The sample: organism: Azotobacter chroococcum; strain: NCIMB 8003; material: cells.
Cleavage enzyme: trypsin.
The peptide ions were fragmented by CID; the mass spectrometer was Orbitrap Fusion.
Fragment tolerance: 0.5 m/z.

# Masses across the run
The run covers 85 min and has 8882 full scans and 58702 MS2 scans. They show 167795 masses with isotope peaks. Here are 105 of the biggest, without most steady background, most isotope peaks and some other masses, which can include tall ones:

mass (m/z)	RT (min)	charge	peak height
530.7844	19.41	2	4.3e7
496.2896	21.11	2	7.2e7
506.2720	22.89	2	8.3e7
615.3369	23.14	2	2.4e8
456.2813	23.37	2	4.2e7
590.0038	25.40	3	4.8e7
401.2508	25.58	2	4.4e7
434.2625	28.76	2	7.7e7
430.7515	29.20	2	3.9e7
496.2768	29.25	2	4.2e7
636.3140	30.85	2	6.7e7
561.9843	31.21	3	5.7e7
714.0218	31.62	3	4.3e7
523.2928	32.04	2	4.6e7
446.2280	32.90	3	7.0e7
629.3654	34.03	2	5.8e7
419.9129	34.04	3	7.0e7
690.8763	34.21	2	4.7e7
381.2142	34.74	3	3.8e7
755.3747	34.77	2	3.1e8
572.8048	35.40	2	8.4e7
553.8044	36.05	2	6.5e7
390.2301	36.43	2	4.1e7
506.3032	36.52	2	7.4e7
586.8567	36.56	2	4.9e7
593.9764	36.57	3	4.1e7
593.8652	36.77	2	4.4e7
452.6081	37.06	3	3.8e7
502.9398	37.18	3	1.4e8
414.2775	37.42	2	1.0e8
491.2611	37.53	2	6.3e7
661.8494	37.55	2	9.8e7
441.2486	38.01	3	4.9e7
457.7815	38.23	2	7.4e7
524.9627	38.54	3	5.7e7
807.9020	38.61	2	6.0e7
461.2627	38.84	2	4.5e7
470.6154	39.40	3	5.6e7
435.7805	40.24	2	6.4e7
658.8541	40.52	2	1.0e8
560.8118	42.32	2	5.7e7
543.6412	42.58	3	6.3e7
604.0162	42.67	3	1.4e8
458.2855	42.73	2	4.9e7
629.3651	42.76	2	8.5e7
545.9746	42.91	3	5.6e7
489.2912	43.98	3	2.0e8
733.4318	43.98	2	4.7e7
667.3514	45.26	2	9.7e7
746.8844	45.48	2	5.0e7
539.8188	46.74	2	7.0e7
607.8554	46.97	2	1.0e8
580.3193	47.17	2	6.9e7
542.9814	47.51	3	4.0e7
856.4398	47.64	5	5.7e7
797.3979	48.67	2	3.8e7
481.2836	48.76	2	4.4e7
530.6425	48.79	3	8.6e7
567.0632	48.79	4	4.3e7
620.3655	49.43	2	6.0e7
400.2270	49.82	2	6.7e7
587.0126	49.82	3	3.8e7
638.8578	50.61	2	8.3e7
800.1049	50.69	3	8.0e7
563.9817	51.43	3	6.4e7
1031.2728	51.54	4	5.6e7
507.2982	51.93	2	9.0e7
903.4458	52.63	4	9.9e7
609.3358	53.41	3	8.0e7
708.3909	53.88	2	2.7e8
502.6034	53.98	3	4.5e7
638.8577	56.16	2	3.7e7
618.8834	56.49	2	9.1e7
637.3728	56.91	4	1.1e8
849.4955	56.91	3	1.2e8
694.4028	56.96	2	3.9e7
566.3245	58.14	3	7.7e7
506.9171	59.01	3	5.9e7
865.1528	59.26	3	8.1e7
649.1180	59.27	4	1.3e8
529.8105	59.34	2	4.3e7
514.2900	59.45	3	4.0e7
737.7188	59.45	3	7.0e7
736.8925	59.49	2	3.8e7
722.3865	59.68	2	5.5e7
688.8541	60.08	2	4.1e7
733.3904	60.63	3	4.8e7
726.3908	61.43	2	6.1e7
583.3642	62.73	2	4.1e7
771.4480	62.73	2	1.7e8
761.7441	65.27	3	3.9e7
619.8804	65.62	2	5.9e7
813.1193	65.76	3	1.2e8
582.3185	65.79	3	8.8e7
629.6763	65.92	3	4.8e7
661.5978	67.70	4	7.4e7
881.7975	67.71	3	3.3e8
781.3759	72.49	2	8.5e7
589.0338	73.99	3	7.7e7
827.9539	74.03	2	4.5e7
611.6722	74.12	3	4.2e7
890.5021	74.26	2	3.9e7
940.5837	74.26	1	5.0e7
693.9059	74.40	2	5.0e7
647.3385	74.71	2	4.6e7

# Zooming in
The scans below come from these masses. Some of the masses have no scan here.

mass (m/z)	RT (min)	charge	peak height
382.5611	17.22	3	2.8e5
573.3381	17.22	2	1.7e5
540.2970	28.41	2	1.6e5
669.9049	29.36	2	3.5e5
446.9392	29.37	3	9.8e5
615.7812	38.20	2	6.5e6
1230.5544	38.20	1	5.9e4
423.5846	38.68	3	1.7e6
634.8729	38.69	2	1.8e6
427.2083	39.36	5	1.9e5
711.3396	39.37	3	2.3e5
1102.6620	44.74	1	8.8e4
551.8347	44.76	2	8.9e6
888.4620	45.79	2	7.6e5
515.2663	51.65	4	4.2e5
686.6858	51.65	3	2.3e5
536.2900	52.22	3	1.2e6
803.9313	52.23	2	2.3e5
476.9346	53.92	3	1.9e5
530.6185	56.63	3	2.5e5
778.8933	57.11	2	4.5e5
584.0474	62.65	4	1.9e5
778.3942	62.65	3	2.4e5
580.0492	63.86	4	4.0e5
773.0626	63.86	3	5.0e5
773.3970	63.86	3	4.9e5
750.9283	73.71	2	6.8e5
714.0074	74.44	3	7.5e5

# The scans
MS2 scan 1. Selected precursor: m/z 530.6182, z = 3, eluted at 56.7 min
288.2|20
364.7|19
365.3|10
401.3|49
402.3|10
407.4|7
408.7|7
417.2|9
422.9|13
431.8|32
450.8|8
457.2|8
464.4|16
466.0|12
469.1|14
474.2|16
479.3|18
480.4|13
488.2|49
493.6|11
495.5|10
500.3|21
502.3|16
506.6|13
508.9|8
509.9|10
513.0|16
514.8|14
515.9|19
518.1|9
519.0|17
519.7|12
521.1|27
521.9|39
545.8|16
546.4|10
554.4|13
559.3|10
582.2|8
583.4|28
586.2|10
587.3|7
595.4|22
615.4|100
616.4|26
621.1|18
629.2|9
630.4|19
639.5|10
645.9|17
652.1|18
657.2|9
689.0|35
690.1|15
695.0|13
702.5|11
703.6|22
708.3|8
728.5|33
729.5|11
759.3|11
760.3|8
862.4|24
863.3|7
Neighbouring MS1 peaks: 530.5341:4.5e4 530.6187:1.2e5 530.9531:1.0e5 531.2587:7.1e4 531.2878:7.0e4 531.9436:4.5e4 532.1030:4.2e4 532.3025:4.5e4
Explained peaks: 288.2 [y2]; 401.3 [y3]; 402.3 [y3+i]; 431.8 [b8²⁺]; 450.8 [y8²⁺]; 488.2 [b9²⁺]; 500.3 [y4 or b4-H2O]; 545.8 [b10²⁺]; 595.4 [b11²⁺]; 615.4 [y5]; 616.4 [y5+i]; 652.1 [b12²⁺]; 708.3 [b13²⁺]; 728.5 [y6]; 729.5 [y6+i]; 862.4 [b8]; 863.3 [b8+i]
Peptide: MKEEGDTAIDVLLR [99%]

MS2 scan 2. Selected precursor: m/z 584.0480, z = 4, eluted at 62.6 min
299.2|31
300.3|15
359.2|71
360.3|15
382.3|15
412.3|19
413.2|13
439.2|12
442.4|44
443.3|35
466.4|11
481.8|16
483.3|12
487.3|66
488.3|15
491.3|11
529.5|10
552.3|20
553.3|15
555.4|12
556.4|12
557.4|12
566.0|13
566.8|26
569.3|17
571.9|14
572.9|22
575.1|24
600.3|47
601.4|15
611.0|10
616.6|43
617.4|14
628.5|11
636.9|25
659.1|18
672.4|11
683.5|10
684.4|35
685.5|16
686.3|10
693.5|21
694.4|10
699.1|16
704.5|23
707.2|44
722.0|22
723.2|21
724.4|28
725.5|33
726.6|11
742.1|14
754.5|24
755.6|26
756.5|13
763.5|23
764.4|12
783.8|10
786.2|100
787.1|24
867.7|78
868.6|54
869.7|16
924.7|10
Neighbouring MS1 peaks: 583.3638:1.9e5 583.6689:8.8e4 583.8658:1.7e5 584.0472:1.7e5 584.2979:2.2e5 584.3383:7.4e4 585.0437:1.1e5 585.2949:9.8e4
Explained peaks: 359.2 [y3]; 360.3 [y3+i]; 487.3 [y4]; 488.3 [y4+i]; 600.3 [y5]; 601.4 [y5+i]; 616.6 [b15³⁺]; 636.9 [b10²⁺]; 684.4 [b11-H2O²⁺]; 693.5 [b11²⁺]; 722.0 [b12²⁺]; 763.5 [y6]; 764.4 [y6+i]; 786.2 [b13²⁺]; 867.7 [b14²⁺]
Peptide: MREHEIDM(ox)LTLGQYLQPSR [55%]; else M(ox)REHEIDMLTLGQYLQPSR [40%]

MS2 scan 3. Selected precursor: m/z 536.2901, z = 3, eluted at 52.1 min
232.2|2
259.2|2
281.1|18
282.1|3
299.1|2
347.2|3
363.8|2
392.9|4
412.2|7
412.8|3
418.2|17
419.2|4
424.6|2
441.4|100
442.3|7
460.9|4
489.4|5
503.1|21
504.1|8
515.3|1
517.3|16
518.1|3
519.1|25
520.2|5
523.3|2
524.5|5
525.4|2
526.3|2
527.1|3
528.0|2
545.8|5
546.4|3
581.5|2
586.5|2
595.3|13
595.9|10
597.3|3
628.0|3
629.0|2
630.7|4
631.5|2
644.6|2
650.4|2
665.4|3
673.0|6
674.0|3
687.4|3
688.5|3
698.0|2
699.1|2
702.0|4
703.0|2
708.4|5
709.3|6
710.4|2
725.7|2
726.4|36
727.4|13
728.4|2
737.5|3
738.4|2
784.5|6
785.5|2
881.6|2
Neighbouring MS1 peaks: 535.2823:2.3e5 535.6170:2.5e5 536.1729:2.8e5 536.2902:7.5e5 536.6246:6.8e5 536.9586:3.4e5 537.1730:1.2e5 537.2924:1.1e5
Explained peaks: 232.2 [y2]; 347.2 [y3]; 392.9 [y8²⁺]; 418.2 [y4]; 419.2 [y4+i]; 441.4 [y9²⁺]; 460.9 [b8²⁺]; 489.4 [b9²⁺]; 517.3 [y5]; 518.1 [y5+i]; 595.3 [b11²⁺]; 597.3 [b5]; 687.4 [y7]; 709.3 [b6-NH3]; 710.4 [b6-NH3+i]; 726.4 [b6]; 727.4 [b6+i]; 784.5 [y8]; 785.5 [y8+i]; 881.6 [y9]
Peptide: QHAFLEPPGLVADGR [99%]

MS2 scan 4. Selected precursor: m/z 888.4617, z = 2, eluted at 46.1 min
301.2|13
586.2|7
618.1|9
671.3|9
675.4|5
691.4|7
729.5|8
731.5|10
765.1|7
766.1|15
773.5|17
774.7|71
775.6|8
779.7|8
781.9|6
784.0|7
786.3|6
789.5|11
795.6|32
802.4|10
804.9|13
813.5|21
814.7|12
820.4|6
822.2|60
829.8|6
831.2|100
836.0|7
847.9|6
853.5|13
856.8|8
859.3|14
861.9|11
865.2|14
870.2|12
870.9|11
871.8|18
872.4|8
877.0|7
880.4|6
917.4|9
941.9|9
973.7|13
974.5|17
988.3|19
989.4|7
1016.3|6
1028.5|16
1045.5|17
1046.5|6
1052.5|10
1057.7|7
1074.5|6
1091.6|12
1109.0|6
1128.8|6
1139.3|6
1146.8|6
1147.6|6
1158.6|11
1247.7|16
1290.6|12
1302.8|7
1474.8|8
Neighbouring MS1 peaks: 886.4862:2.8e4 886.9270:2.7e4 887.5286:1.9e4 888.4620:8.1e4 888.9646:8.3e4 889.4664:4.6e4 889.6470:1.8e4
Explained peaks: 301.2 [y3]; 731.5 [b7]; 789.5 [y8]; 795.6 [b16²⁺]; 802.4 [b8]; 831.2 [b17²⁺]; 859.3 [b9]; 917.4 [y9]; 974.5 [y10]; 1028.5 [y11-NH3]; 1045.5 [y11]; 1057.7 [b11-NH3]; 1074.5 [b11]; 1147.6 [a12]; 1158.6 [y12]; 1290.6 [b13]
Peptide: LTGQAFIAGQSTDKGNAP [99%]

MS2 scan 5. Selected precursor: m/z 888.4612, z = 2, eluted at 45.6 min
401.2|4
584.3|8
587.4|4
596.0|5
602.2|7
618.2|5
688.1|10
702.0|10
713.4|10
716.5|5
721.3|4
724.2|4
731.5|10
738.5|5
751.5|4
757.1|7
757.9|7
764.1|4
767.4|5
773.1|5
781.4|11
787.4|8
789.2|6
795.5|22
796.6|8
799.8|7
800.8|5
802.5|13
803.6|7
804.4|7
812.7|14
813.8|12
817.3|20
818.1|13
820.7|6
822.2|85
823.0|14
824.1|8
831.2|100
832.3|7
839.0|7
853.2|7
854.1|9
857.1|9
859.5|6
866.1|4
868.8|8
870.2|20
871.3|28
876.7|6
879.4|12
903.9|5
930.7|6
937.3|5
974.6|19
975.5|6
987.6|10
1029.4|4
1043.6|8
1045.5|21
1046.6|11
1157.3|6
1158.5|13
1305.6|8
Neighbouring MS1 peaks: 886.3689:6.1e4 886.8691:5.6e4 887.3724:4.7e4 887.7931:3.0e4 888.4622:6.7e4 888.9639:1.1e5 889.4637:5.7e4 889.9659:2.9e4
The same precursor as scan 4. The peaks in common include scan 4's b8, b9, b16²⁺, b17²⁺, y8, y10, y11 and y12.
Explained peaks: 584.3 [y6-NH3]; 618.2 [b6]; 713.4 [b7-H2O]; 731.5 [b7]; 781.4 [y16²⁺]; 789.2 [y8]; 795.5 [b16²⁺]; 802.5 [b8]; 803.6 [b8+i]; 822.2 [b17-H2O²⁺]; 831.2 [b17²⁺]; 859.5 [b9]; 879.4 [parent-H2O²⁺]; 974.6 [y10]; 975.5 [y10+i]; 987.6 [b10]; 1045.5 [y11]; 1046.6 [y11+i]; 1158.5 [y12]; 1305.6 [y13]
Peptide: LTGQAFIAGQSTDKGNAP [99%]

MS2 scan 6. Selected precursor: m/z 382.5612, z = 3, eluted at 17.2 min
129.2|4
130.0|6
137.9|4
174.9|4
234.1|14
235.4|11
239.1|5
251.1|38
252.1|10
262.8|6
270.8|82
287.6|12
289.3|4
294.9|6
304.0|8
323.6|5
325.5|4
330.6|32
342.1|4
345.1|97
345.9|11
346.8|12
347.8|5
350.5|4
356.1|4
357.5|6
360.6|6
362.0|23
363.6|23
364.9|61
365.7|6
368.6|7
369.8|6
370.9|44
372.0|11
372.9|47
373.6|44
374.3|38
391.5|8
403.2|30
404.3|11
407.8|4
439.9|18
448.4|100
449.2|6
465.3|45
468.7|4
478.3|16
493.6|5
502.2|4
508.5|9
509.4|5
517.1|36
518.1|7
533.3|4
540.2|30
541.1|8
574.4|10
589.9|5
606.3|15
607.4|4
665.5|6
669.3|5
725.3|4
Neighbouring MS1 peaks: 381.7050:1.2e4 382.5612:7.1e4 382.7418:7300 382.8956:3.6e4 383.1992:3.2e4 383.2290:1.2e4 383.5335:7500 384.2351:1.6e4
Explained peaks: 251.1 [b2]; 270.8 [y4²⁺]; 345.1 [y8³⁺]; 403.2 [y3]; 404.3 [y3+i]; 448.4 [y7²⁺]; 478.3 [b4]; 517.1 [y8²⁺]; 540.2 [y4]; 541.1 [y4+i]; 606.3 [b5]; 607.4 [b5+i]; 725.3 [b6-H2O]
Peptide: LHNLKHVER [99%]

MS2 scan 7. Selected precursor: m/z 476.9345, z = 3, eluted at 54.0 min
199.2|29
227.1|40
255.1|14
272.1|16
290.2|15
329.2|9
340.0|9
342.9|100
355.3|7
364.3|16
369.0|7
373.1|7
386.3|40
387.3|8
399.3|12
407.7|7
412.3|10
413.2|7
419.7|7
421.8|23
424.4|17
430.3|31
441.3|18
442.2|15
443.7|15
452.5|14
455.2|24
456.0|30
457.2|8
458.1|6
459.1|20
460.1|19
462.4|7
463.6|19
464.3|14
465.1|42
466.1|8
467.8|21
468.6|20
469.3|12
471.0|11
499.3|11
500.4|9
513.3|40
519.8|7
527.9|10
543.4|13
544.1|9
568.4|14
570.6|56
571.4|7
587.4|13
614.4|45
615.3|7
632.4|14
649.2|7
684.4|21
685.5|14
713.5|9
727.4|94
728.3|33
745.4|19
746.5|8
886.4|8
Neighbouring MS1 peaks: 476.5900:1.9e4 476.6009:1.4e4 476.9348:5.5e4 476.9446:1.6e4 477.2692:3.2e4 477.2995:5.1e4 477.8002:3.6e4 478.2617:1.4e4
Explained peaks: 255.1 [y2-NH3]; 272.1 [y2]; 290.2 [b2]; 342.9 [y6²⁺]; 364.3 [b6-H2O²⁺]; 399.3 [y7²⁺]; 421.8 [b7²⁺]; 463.6 [y8²⁺]; 471.0 [parent-H2O³⁺]; 519.8 [y9²⁺]; 544.1 [b9²⁺]; 570.6 [y10²⁺]; 587.4 [y5]; 632.4 [b5]; 684.4 [y6]; 745.4 [b6]; 746.5 [b6+i]
Peptide: C(cam)ETLKLPLMAPR [99%]

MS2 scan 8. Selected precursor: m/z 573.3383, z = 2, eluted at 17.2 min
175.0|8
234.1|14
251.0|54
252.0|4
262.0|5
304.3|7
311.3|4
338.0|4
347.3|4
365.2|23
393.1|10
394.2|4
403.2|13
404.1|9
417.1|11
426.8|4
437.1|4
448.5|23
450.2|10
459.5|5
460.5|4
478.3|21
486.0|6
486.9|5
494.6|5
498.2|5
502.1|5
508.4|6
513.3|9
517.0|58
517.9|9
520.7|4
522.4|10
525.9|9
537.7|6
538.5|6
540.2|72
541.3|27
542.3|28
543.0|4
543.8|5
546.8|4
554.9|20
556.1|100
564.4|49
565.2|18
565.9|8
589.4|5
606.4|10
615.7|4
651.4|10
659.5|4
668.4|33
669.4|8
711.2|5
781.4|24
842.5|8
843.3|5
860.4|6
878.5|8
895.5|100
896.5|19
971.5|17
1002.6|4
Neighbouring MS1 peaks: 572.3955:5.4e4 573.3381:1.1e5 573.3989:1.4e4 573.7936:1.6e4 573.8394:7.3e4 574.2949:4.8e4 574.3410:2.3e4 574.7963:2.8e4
The same neutral mass as scan 6, at another charge and at about the same time. Shared peaks include that scan's b2, b4, b5, y3, y4, y7²⁺ and y8²⁺.
Explained peaks: 175.0 [y1]; 234.1 [b2-NH3]; 251.0 [b2]; 347.3 [b3-H2O]; 365.2 [b3]; 403.2 [y3]; 448.5 [y7²⁺]; 450.2 [a4]; 478.3 [b4]; 517.0 [y8²⁺]; 540.2 [y4]; 541.3 [y4+i]; 564.4 [parent-H2O²⁺]; 589.4 [b5-NH3]; 606.4 [b5]; 651.4 [y5-NH3]; 668.4 [y5]; 669.4 [y5+i]; 781.4 [y6]; 842.5 [b7]; 878.5 [y7-NH3]; 895.5 [y7]; 896.5 [y7+i]; 971.5 [b8]
Peptide: LHNLKHVER [99%]

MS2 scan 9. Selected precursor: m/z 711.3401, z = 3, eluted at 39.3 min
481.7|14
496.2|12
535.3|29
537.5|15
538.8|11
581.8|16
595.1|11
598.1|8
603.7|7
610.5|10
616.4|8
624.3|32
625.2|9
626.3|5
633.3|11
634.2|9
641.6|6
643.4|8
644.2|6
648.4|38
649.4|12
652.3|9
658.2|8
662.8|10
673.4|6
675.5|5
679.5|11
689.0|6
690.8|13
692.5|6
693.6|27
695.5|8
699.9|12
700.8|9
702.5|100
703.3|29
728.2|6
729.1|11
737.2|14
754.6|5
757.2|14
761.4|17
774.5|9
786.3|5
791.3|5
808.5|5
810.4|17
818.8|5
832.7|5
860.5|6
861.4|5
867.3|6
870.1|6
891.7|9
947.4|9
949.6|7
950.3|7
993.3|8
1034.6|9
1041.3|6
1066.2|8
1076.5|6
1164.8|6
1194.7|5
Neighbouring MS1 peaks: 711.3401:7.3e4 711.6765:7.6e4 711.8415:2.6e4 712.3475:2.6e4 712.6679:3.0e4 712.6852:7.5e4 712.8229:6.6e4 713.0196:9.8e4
Explained peaks: 481.7 [y9²⁺]; 496.2 [y4]; 537.5 [y10-H2O²⁺]; 595.1 [y15³⁺ or y11-H2O²⁺]; 603.7 [y11²⁺]; 624.3 [y6]; 625.2 [y6+i]; 690.8 [b11²⁺]; 737.2 [y13²⁺]; 774.5 [b13-H2O²⁺]; 949.6 [y16²⁺]; 1041.3 [b8]
Peptide: FSDYFEHDEPLKGAPSHR [98%]

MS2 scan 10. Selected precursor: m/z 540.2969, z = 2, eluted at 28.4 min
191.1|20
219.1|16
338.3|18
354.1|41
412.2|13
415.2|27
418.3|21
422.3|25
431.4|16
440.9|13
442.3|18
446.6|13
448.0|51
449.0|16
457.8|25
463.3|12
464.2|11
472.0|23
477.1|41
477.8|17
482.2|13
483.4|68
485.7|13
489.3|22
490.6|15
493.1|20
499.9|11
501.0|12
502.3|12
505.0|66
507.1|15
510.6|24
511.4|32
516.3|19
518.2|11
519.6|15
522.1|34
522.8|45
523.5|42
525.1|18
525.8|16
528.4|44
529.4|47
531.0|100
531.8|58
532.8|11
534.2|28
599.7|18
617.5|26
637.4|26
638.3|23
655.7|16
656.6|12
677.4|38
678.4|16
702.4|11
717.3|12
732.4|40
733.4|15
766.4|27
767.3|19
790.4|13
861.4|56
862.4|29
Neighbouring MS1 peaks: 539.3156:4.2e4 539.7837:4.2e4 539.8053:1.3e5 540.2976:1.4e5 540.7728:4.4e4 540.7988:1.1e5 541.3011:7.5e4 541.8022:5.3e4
Explained peaks: 191.1 [a2]; 219.1 [b2]; 418.3 [y4]; 431.4 [y8²⁺]; 463.3 [b4]; 489.3 [y5]; 505.0 [y9²⁺]; 531.0 [parent-H2O²⁺]; 617.5 [y6]; 732.4 [y7]; 733.4 [y7+i]; 861.4 [y8]
Peptide: AFEDKALSAK [99%]

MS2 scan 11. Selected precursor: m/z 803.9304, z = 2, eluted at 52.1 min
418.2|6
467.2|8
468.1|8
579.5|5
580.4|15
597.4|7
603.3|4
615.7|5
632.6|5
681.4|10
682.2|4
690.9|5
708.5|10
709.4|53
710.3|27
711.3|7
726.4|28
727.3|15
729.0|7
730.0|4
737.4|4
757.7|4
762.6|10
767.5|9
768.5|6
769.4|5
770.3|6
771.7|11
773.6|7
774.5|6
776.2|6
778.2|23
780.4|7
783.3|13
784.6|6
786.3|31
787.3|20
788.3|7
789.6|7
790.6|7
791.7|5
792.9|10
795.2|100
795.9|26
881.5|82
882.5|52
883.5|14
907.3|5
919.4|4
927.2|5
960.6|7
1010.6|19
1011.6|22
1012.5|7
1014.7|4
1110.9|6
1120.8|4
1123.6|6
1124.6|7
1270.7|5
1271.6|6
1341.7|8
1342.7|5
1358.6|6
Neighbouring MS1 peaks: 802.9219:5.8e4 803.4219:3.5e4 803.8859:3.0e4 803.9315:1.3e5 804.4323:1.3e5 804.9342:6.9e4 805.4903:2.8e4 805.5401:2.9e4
Same neutral mass as scan 3, at another charge and at about the same time. Shared peaks include scan 3's b5, b6, y4, y8 and y9.
Explained peaks: 418.2 [y4]; 467.2 [b4-NH3]; 580.4 [b5-NH3]; 597.4 [b5]; 708.5 [b6-H2O]; 709.4 [b6-NH3]; 710.3 [b6-NH3+i]; 726.4 [b6]; 727.3 [b6+i]; 767.5 [y8-NH3]; 784.6 [y8]; 795.2 [parent-H2O²⁺]; 795.9 [parent-NH3²⁺]; 881.5 [y9]; 882.5 [y9+i]; 960.6 [b9-NH3]; 1010.6 [y10]; 1123.6 [y11]; 1270.7 [y12]; 1341.7 [y13]; 1342.7 [y13+i]; 1358.6 [b13-NH3]
Peptide: QHAFLEPPGLVADGR [99%]

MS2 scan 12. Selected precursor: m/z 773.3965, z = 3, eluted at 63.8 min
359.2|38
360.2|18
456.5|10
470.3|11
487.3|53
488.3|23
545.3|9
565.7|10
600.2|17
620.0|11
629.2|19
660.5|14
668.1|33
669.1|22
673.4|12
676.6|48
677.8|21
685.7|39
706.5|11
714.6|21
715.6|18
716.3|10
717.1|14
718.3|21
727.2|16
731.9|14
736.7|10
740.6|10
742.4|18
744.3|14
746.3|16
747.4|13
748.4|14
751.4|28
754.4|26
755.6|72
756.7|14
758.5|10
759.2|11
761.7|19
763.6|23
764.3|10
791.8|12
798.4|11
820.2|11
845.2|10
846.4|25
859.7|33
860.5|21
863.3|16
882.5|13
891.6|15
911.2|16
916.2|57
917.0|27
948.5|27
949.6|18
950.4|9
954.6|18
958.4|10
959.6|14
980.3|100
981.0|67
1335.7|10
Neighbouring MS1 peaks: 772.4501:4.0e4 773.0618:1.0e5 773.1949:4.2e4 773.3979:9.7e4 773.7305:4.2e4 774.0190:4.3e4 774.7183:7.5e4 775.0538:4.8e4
Explained peaks: 359.2 [y3]; 456.5 [b7²⁺]; 487.3 [y4]; 488.3 [y4+i]; 600.2 [y5]; 620.0 [b10-H2O²⁺]; 629.2 [b10²⁺]; 676.6 [b11-H2O²⁺]; 685.7 [b11²⁺]; 761.7 [y13²⁺]; 763.6 [y6]; 859.7 [b14²⁺]; 882.5 [y15²⁺]; 891.6 [y7]; 916.2 [b15²⁺]; 948.5 [y8]; 949.6 [y8+i]; 980.3 [b16²⁺]
Peptide: MREHEIDMLTLGQYLQPSR with an M+1 precursor [99%]

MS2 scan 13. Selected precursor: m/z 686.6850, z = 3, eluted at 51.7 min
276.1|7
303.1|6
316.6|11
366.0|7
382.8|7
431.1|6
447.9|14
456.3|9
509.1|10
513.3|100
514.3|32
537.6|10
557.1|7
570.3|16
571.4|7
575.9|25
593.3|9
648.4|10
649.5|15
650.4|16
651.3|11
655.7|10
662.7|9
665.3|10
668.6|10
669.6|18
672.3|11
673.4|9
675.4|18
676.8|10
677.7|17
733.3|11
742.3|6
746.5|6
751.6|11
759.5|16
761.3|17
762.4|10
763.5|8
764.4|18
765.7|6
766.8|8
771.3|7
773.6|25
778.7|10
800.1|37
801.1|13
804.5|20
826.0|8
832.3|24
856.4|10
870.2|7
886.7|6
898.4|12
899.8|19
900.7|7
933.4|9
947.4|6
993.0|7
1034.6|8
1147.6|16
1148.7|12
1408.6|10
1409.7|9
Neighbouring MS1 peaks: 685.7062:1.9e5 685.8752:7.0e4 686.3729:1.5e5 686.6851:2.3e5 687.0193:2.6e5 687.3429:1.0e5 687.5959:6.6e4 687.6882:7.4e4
Explained peaks: 382.8 [y7²⁺]; 456.3 [y8²⁺]; 513.3 [y5]; 514.3 [y5+i]; 537.6 [y14³⁺]; 575.9 [y15³⁺]; 650.4 [y6]; 733.3 [b6]; 746.5 [y7-H2O]; 764.4 [y7]; 773.6 [b13²⁺]; 933.4 [b8]; 1147.6 [b10]; 1148.7 [b10+i]; 1408.6 [b12]; 1409.7 [b12+i]
Peptide: AFDDRQVTVDFNHPLAGR [90%]

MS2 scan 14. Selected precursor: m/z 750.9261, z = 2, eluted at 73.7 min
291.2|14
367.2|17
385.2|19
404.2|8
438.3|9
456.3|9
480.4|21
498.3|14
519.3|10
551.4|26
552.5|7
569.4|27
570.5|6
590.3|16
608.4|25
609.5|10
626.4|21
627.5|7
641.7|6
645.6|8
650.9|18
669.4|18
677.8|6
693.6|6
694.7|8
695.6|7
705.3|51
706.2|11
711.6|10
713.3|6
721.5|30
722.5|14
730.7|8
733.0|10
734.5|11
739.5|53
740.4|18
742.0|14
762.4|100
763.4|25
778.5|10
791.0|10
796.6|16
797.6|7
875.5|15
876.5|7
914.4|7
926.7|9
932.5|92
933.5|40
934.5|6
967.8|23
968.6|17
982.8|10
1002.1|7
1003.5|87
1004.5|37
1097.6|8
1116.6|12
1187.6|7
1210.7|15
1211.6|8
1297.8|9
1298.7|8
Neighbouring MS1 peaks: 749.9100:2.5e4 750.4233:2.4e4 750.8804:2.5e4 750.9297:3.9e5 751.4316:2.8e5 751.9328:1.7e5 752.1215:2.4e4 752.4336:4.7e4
Explained peaks: 291.2 [y3]; 367.2 [b4-H2O]; 385.2 [b4]; 404.2 [y4]; 438.3 [y9²⁺]; 480.4 [b5-H2O]; 498.3 [b5]; 519.3 [y5]; 551.4 [b6-H2O]; 552.5 [b6-H2O+i]; 569.4 [b6]; 570.5 [b6+i]; 590.3 [y6]; 608.4 [b7-H2O]; 609.5 [b7-H2O+i]; 626.4 [b7]; 627.5 [b7+i]; 650.9 [y14²⁺]; 705.3 [y7]; 706.2 [y7+i]; 721.5 [b8-H2O]; 722.5 [b8-H2O+i]; 739.5 [b8]; 740.4 [b8+i]; 742.0 [parent-H2O²⁺]; 762.4 [y8]; 763.4 [y8+i]; 778.5 [b9-H2O]; 796.6 [b9]; 797.6 [b9+i]; 875.5 [y9]; 876.5 [y9+i]; 914.4 [y10-H2O]; 932.5 [y10]; 933.5 [y10+i]; 1003.5 [y11]; 1004.5 [y11+i]; 1097.6 [b12]; 1116.6 [y12]; 1187.6 [y13]; 1210.7 [b13]; 1211.6 [b13+i]; 1297.8 [b14]; 1298.7 [b14+i]
Peptide: SILAIAGLGDADLSGK [99%]

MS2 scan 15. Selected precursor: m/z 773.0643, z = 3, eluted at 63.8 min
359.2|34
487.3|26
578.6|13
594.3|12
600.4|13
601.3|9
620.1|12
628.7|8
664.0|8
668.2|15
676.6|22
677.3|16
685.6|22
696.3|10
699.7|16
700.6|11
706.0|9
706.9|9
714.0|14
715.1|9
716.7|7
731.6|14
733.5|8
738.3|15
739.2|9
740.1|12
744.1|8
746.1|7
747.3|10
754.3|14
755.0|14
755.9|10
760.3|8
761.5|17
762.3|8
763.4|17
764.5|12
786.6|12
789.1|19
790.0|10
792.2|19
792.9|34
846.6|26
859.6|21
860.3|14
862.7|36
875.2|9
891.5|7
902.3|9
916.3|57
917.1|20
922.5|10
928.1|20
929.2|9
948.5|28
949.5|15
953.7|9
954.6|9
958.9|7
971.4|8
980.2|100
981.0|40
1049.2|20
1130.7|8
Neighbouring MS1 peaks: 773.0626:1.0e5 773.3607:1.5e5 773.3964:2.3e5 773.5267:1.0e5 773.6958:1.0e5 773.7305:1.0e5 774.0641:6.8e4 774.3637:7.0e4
Explained peaks: 359.2 [y3]; 487.3 [y4]; 578.6 [b9²⁺]; 600.4 [y5]; 685.6 [b11²⁺]; 714.0 [b12²⁺]; 761.5 [y13²⁺]; 763.4 [y6]; 859.6 [b14²⁺]; 891.5 [y7]; 916.3 [b15²⁺]; 948.5 [y8]; 949.5 [y8+i]; 980.2 [b16²⁺]
Peptide: MREHEIDMLTLGQYLQPSR [99%]

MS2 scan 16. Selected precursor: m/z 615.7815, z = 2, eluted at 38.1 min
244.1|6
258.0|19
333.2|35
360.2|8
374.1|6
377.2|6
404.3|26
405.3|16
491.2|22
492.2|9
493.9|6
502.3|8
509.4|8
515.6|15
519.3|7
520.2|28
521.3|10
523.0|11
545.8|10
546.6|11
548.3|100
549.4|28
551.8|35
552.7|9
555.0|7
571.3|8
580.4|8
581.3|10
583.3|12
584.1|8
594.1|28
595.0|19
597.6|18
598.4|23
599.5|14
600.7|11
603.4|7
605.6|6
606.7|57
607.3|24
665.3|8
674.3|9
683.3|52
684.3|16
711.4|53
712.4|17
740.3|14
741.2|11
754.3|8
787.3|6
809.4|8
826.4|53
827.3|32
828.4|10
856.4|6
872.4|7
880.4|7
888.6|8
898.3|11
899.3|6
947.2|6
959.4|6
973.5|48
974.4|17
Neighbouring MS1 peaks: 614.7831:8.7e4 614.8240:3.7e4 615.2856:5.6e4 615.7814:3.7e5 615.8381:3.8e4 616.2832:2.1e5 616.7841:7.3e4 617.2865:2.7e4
Explained peaks: 258.0 [b3]; 333.2 [y3]; 377.2 [a4]; 404.3 [y4]; 405.3 [b4]; 491.2 [y5]; 502.3 [b5-H2O]; 520.2 [b5]; 521.3 [b5+i]; 548.3 [y6]; 549.4 [y6+i]; 551.8 [y10²⁺]; 606.7 [parent-H2O²⁺]; 665.3 [b6-H2O]; 683.3 [b6]; 684.3 [b6+i]; 711.4 [y7]; 712.4 [y7+i]; 740.3 [b7]; 826.4 [y8]; 880.4 [b9-H2O]; 898.3 [b9]; 899.3 [b9+i]; 973.5 [y9]; 974.4 [y9+i]
Peptide: GAEFDYGSASAR [99%]

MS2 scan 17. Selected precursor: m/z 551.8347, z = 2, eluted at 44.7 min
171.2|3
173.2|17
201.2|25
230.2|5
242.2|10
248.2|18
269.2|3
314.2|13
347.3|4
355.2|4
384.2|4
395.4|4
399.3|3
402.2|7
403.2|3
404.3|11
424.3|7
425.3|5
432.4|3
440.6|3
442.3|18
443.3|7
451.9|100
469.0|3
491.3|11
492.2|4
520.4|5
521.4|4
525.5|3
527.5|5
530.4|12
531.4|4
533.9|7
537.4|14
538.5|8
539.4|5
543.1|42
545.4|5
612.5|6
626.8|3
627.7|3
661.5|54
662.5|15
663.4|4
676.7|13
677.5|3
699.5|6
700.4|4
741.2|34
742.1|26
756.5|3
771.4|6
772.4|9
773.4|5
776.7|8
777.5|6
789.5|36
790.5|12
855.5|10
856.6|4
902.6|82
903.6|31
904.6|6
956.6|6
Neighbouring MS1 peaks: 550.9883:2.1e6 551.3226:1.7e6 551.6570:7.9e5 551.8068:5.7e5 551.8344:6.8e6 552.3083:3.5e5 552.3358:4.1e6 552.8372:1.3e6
Explained peaks: 173.2 [a2]; 201.2 [b2]; 230.2 [y2-H2O]; 248.2 [y2]; 314.2 [b3]; 347.3 [y3]; 395.4 [y8²⁺]; 404.3 [y4]; 424.3 [b4-H2O]; 442.3 [b4]; 443.3 [b4+i]; 451.9 [y9²⁺]; 491.3 [y5]; 492.2 [y5+i]; 530.4 [y6-H2O]; 531.4 [y6-H2O+i]; 537.4 [b5-H2O]; 543.1 [parent-H2O²⁺]; 612.5 [b6]; 661.5 [y7]; 662.5 [y7+i]; 699.5 [b7]; 756.5 [b8]; 771.4 [y8-H2O]; 772.4 [y8-NH3]; 773.4 [y8-NH3+i]; 789.5 [y8]; 790.5 [y8+i]; 855.5 [b9]; 856.6 [b9+i]; 902.6 [y9]; 903.6 [y9+i]; 956.6 [b10]
Peptide: TVLQLGSGVTK [99%]

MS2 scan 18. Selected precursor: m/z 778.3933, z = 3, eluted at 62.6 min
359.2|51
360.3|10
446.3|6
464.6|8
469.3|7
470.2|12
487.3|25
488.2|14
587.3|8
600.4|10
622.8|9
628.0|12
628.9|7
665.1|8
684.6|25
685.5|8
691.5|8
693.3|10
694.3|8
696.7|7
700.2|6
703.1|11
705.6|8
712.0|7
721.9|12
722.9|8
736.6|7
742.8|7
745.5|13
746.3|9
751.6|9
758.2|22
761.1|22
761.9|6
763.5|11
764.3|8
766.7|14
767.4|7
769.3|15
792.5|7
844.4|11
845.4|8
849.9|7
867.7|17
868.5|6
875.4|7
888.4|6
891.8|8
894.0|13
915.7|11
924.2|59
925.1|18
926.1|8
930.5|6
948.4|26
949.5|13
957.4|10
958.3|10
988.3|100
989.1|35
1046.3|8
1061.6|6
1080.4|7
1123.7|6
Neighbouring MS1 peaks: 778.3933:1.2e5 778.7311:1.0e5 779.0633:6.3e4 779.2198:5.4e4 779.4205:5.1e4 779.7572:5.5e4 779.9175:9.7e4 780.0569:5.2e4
Compared with scan 15, the neutral mass is about 15.99 Da heavier. Recurring here: scan 15's y3, y4, y5, y6 and y8. Moved by the same mass, divided by the ion's charge: scan 15's b11²⁺ to 693.3, b12²⁺ to 721.9, b14²⁺ to 867.7, b15²⁺ to 924.2, b16²⁺ to 988.3.
Explained peaks: 359.2 [y3]; 360.3 [y3+i]; 446.3 [y7²⁺]; 469.3 [y4-H2O]; 470.2 [y4-NH3]; 487.3 [y4]; 600.4 [y5]; 628.0 [b10-H2O²⁺]; 693.3 [b11²⁺]; 703.1 [y12-H2O²⁺]; 712.0 [y12²⁺]; 721.9 [b12²⁺]; 763.5 [y6]; 769.3 [y13²⁺]; 867.7 [b14²⁺]; 924.2 [b15²⁺]; 930.5 [y8-H2O]; 948.4 [y8]; 949.5 [y8+i]; 988.3 [b16²⁺]; 1061.6 [y9]
Peptide: MREHEIDM(ox)LTLGQYLQPSR [85%]; else M(ox)REHEIDMLTLGQYLQPSR [15%]

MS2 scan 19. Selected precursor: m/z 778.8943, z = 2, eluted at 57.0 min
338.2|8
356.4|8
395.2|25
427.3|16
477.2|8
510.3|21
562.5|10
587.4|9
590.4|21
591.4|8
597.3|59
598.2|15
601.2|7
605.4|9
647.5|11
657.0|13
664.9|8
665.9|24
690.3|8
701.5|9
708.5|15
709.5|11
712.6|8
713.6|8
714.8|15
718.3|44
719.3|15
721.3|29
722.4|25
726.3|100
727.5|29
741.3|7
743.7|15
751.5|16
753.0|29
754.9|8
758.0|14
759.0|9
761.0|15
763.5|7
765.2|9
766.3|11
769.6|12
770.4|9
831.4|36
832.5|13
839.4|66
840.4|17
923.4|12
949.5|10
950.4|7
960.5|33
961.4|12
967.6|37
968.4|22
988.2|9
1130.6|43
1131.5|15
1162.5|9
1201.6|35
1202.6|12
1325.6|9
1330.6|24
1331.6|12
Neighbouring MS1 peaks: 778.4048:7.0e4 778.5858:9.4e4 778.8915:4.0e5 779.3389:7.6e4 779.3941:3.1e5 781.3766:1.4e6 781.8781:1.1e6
Explained peaks: 338.2 [b3-H2O]; 356.4 [b3]; 395.2 [y3]; 427.3 [b4]; 510.3 [y4]; 590.4 [b5]; 591.4 [b5+i]; 597.3 [y5]; 598.2 [y5+i]; 601.2 [y10²⁺]; 665.9 [y11²⁺]; 690.3 [a6]; 713.6 [y12-H2O²⁺]; 718.3 [b6]; 719.3 [b6+i]; 726.3 [y6]; 727.5 [y6+i]; 831.4 [b7]; 832.5 [b7+i]; 839.4 [y7]; 840.4 [y7+i]; 949.5 [y8-H2O]; 960.5 [b8]; 961.4 [b8+i]; 967.6 [y8]; 968.4 [y8+i]; 1130.6 [y9]; 1131.5 [y9+i]; 1162.5 [b10]; 1201.6 [y10]; 1202.6 [y10+i]; 1325.6 [b11]; 1330.6 [y11]; 1331.6 [y11+i]
Peptide: ILEAYQIESDYGR [99%]

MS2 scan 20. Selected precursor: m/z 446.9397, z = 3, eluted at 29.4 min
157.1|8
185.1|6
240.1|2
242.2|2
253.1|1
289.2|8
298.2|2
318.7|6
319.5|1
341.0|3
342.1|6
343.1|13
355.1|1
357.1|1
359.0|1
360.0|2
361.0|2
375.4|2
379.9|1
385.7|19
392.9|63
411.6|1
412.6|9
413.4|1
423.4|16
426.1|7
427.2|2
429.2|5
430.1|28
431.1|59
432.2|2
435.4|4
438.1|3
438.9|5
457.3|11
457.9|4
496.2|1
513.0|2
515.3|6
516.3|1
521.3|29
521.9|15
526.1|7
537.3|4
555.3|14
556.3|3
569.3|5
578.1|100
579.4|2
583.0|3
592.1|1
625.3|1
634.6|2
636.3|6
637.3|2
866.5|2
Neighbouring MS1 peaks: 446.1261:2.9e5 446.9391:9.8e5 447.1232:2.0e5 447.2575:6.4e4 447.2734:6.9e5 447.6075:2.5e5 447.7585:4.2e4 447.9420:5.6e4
Explained peaks: 157.1 [a2 or y1-H2O]; 185.1 [b2]; 289.2 [y2]; 385.7 [y9³⁺]; 392.9 [y6²⁺]; 412.6 [b7²⁺]; 423.4 [y10³⁺]; 457.3 [y7²⁺]; 515.3 [y4]; 516.3 [y4+i]; 521.3 [y8²⁺]; 526.1 [b9²⁺]; 537.3 [b5-H2O]; 555.3 [b5]; 556.3 [b5+i]; 578.1 [y9²⁺]; 583.0 [b10²⁺]; 634.6 [y10²⁺]
Peptide: ALLKEIRPENR [99%]

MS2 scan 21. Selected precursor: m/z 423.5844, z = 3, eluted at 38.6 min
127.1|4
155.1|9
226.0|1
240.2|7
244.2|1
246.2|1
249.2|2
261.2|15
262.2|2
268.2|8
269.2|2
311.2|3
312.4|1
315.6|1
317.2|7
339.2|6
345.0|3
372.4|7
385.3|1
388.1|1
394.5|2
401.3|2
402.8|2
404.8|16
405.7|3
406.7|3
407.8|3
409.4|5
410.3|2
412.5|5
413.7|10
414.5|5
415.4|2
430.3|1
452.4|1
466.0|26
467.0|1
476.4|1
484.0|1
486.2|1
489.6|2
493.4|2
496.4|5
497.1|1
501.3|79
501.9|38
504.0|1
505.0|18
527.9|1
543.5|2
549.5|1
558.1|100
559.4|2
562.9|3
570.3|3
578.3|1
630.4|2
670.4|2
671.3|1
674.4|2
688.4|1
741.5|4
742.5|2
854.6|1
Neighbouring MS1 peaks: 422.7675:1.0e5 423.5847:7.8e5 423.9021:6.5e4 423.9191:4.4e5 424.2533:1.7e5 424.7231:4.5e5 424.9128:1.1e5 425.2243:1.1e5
Explained peaks: 127.1 [a2]; 155.1 [b2]; 240.2 [a3]; 261.2 [y2]; 268.2 [b3]; 339.2 [b4]; 345.0 [y6²⁺]; 372.4 [y10³⁺]; 404.8 [y11³⁺]; 409.4 [y7²⁺]; 466.0 [y8²⁺]; 501.3 [y9²⁺]; 505.0 [b10²⁺]; 558.1 [y10²⁺]
Peptide: GPIAIEAIKDNK [99%]

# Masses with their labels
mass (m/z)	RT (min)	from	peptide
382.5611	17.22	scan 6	LHNLKHVER
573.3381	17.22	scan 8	LHNLKHVER
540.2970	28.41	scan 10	AFEDKALSAK
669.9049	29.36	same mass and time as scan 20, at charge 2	ALLKEIRPENR
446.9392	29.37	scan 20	ALLKEIRPENR
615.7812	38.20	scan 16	GAEFDYGSASAR
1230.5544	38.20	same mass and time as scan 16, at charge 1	GAEFDYGSASAR
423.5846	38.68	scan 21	GPIAIEAIKDNK
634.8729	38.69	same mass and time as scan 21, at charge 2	GPIAIEAIKDNK
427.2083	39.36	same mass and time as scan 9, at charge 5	FSDYFEHDEPLKGAPSHR
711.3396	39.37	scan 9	FSDYFEHDEPLKGAPSHR
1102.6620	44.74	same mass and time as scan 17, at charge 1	TVLQLGSGVTK
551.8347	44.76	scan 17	TVLQLGSGVTK
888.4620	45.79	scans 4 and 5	LTGQAFIAGQSTDKGNAP
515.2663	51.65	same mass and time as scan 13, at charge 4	AFDDRQVTVDFNHPLAGR
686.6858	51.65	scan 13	AFDDRQVTVDFNHPLAGR
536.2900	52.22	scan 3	QHAFLEPPGLVADGR
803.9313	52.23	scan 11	QHAFLEPPGLVADGR
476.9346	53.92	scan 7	C(cam)ETLKLPLMAPR
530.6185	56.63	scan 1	MKEEGDTAIDVLLR
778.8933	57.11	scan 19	ILEAYQIESDYGR
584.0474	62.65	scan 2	MREHEIDM(ox)LTLGQYLQPSR (site uncertain)
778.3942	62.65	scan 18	MREHEIDM(ox)LTLGQYLQPSR (site uncertain)
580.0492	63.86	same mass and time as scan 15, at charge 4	MREHEIDMLTLGQYLQPSR
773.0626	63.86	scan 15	MREHEIDMLTLGQYLQPSR
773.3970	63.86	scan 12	MREHEIDMLTLGQYLQPSR with an M+1 precursor
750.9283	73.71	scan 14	SILAIAGLGDADLSGK
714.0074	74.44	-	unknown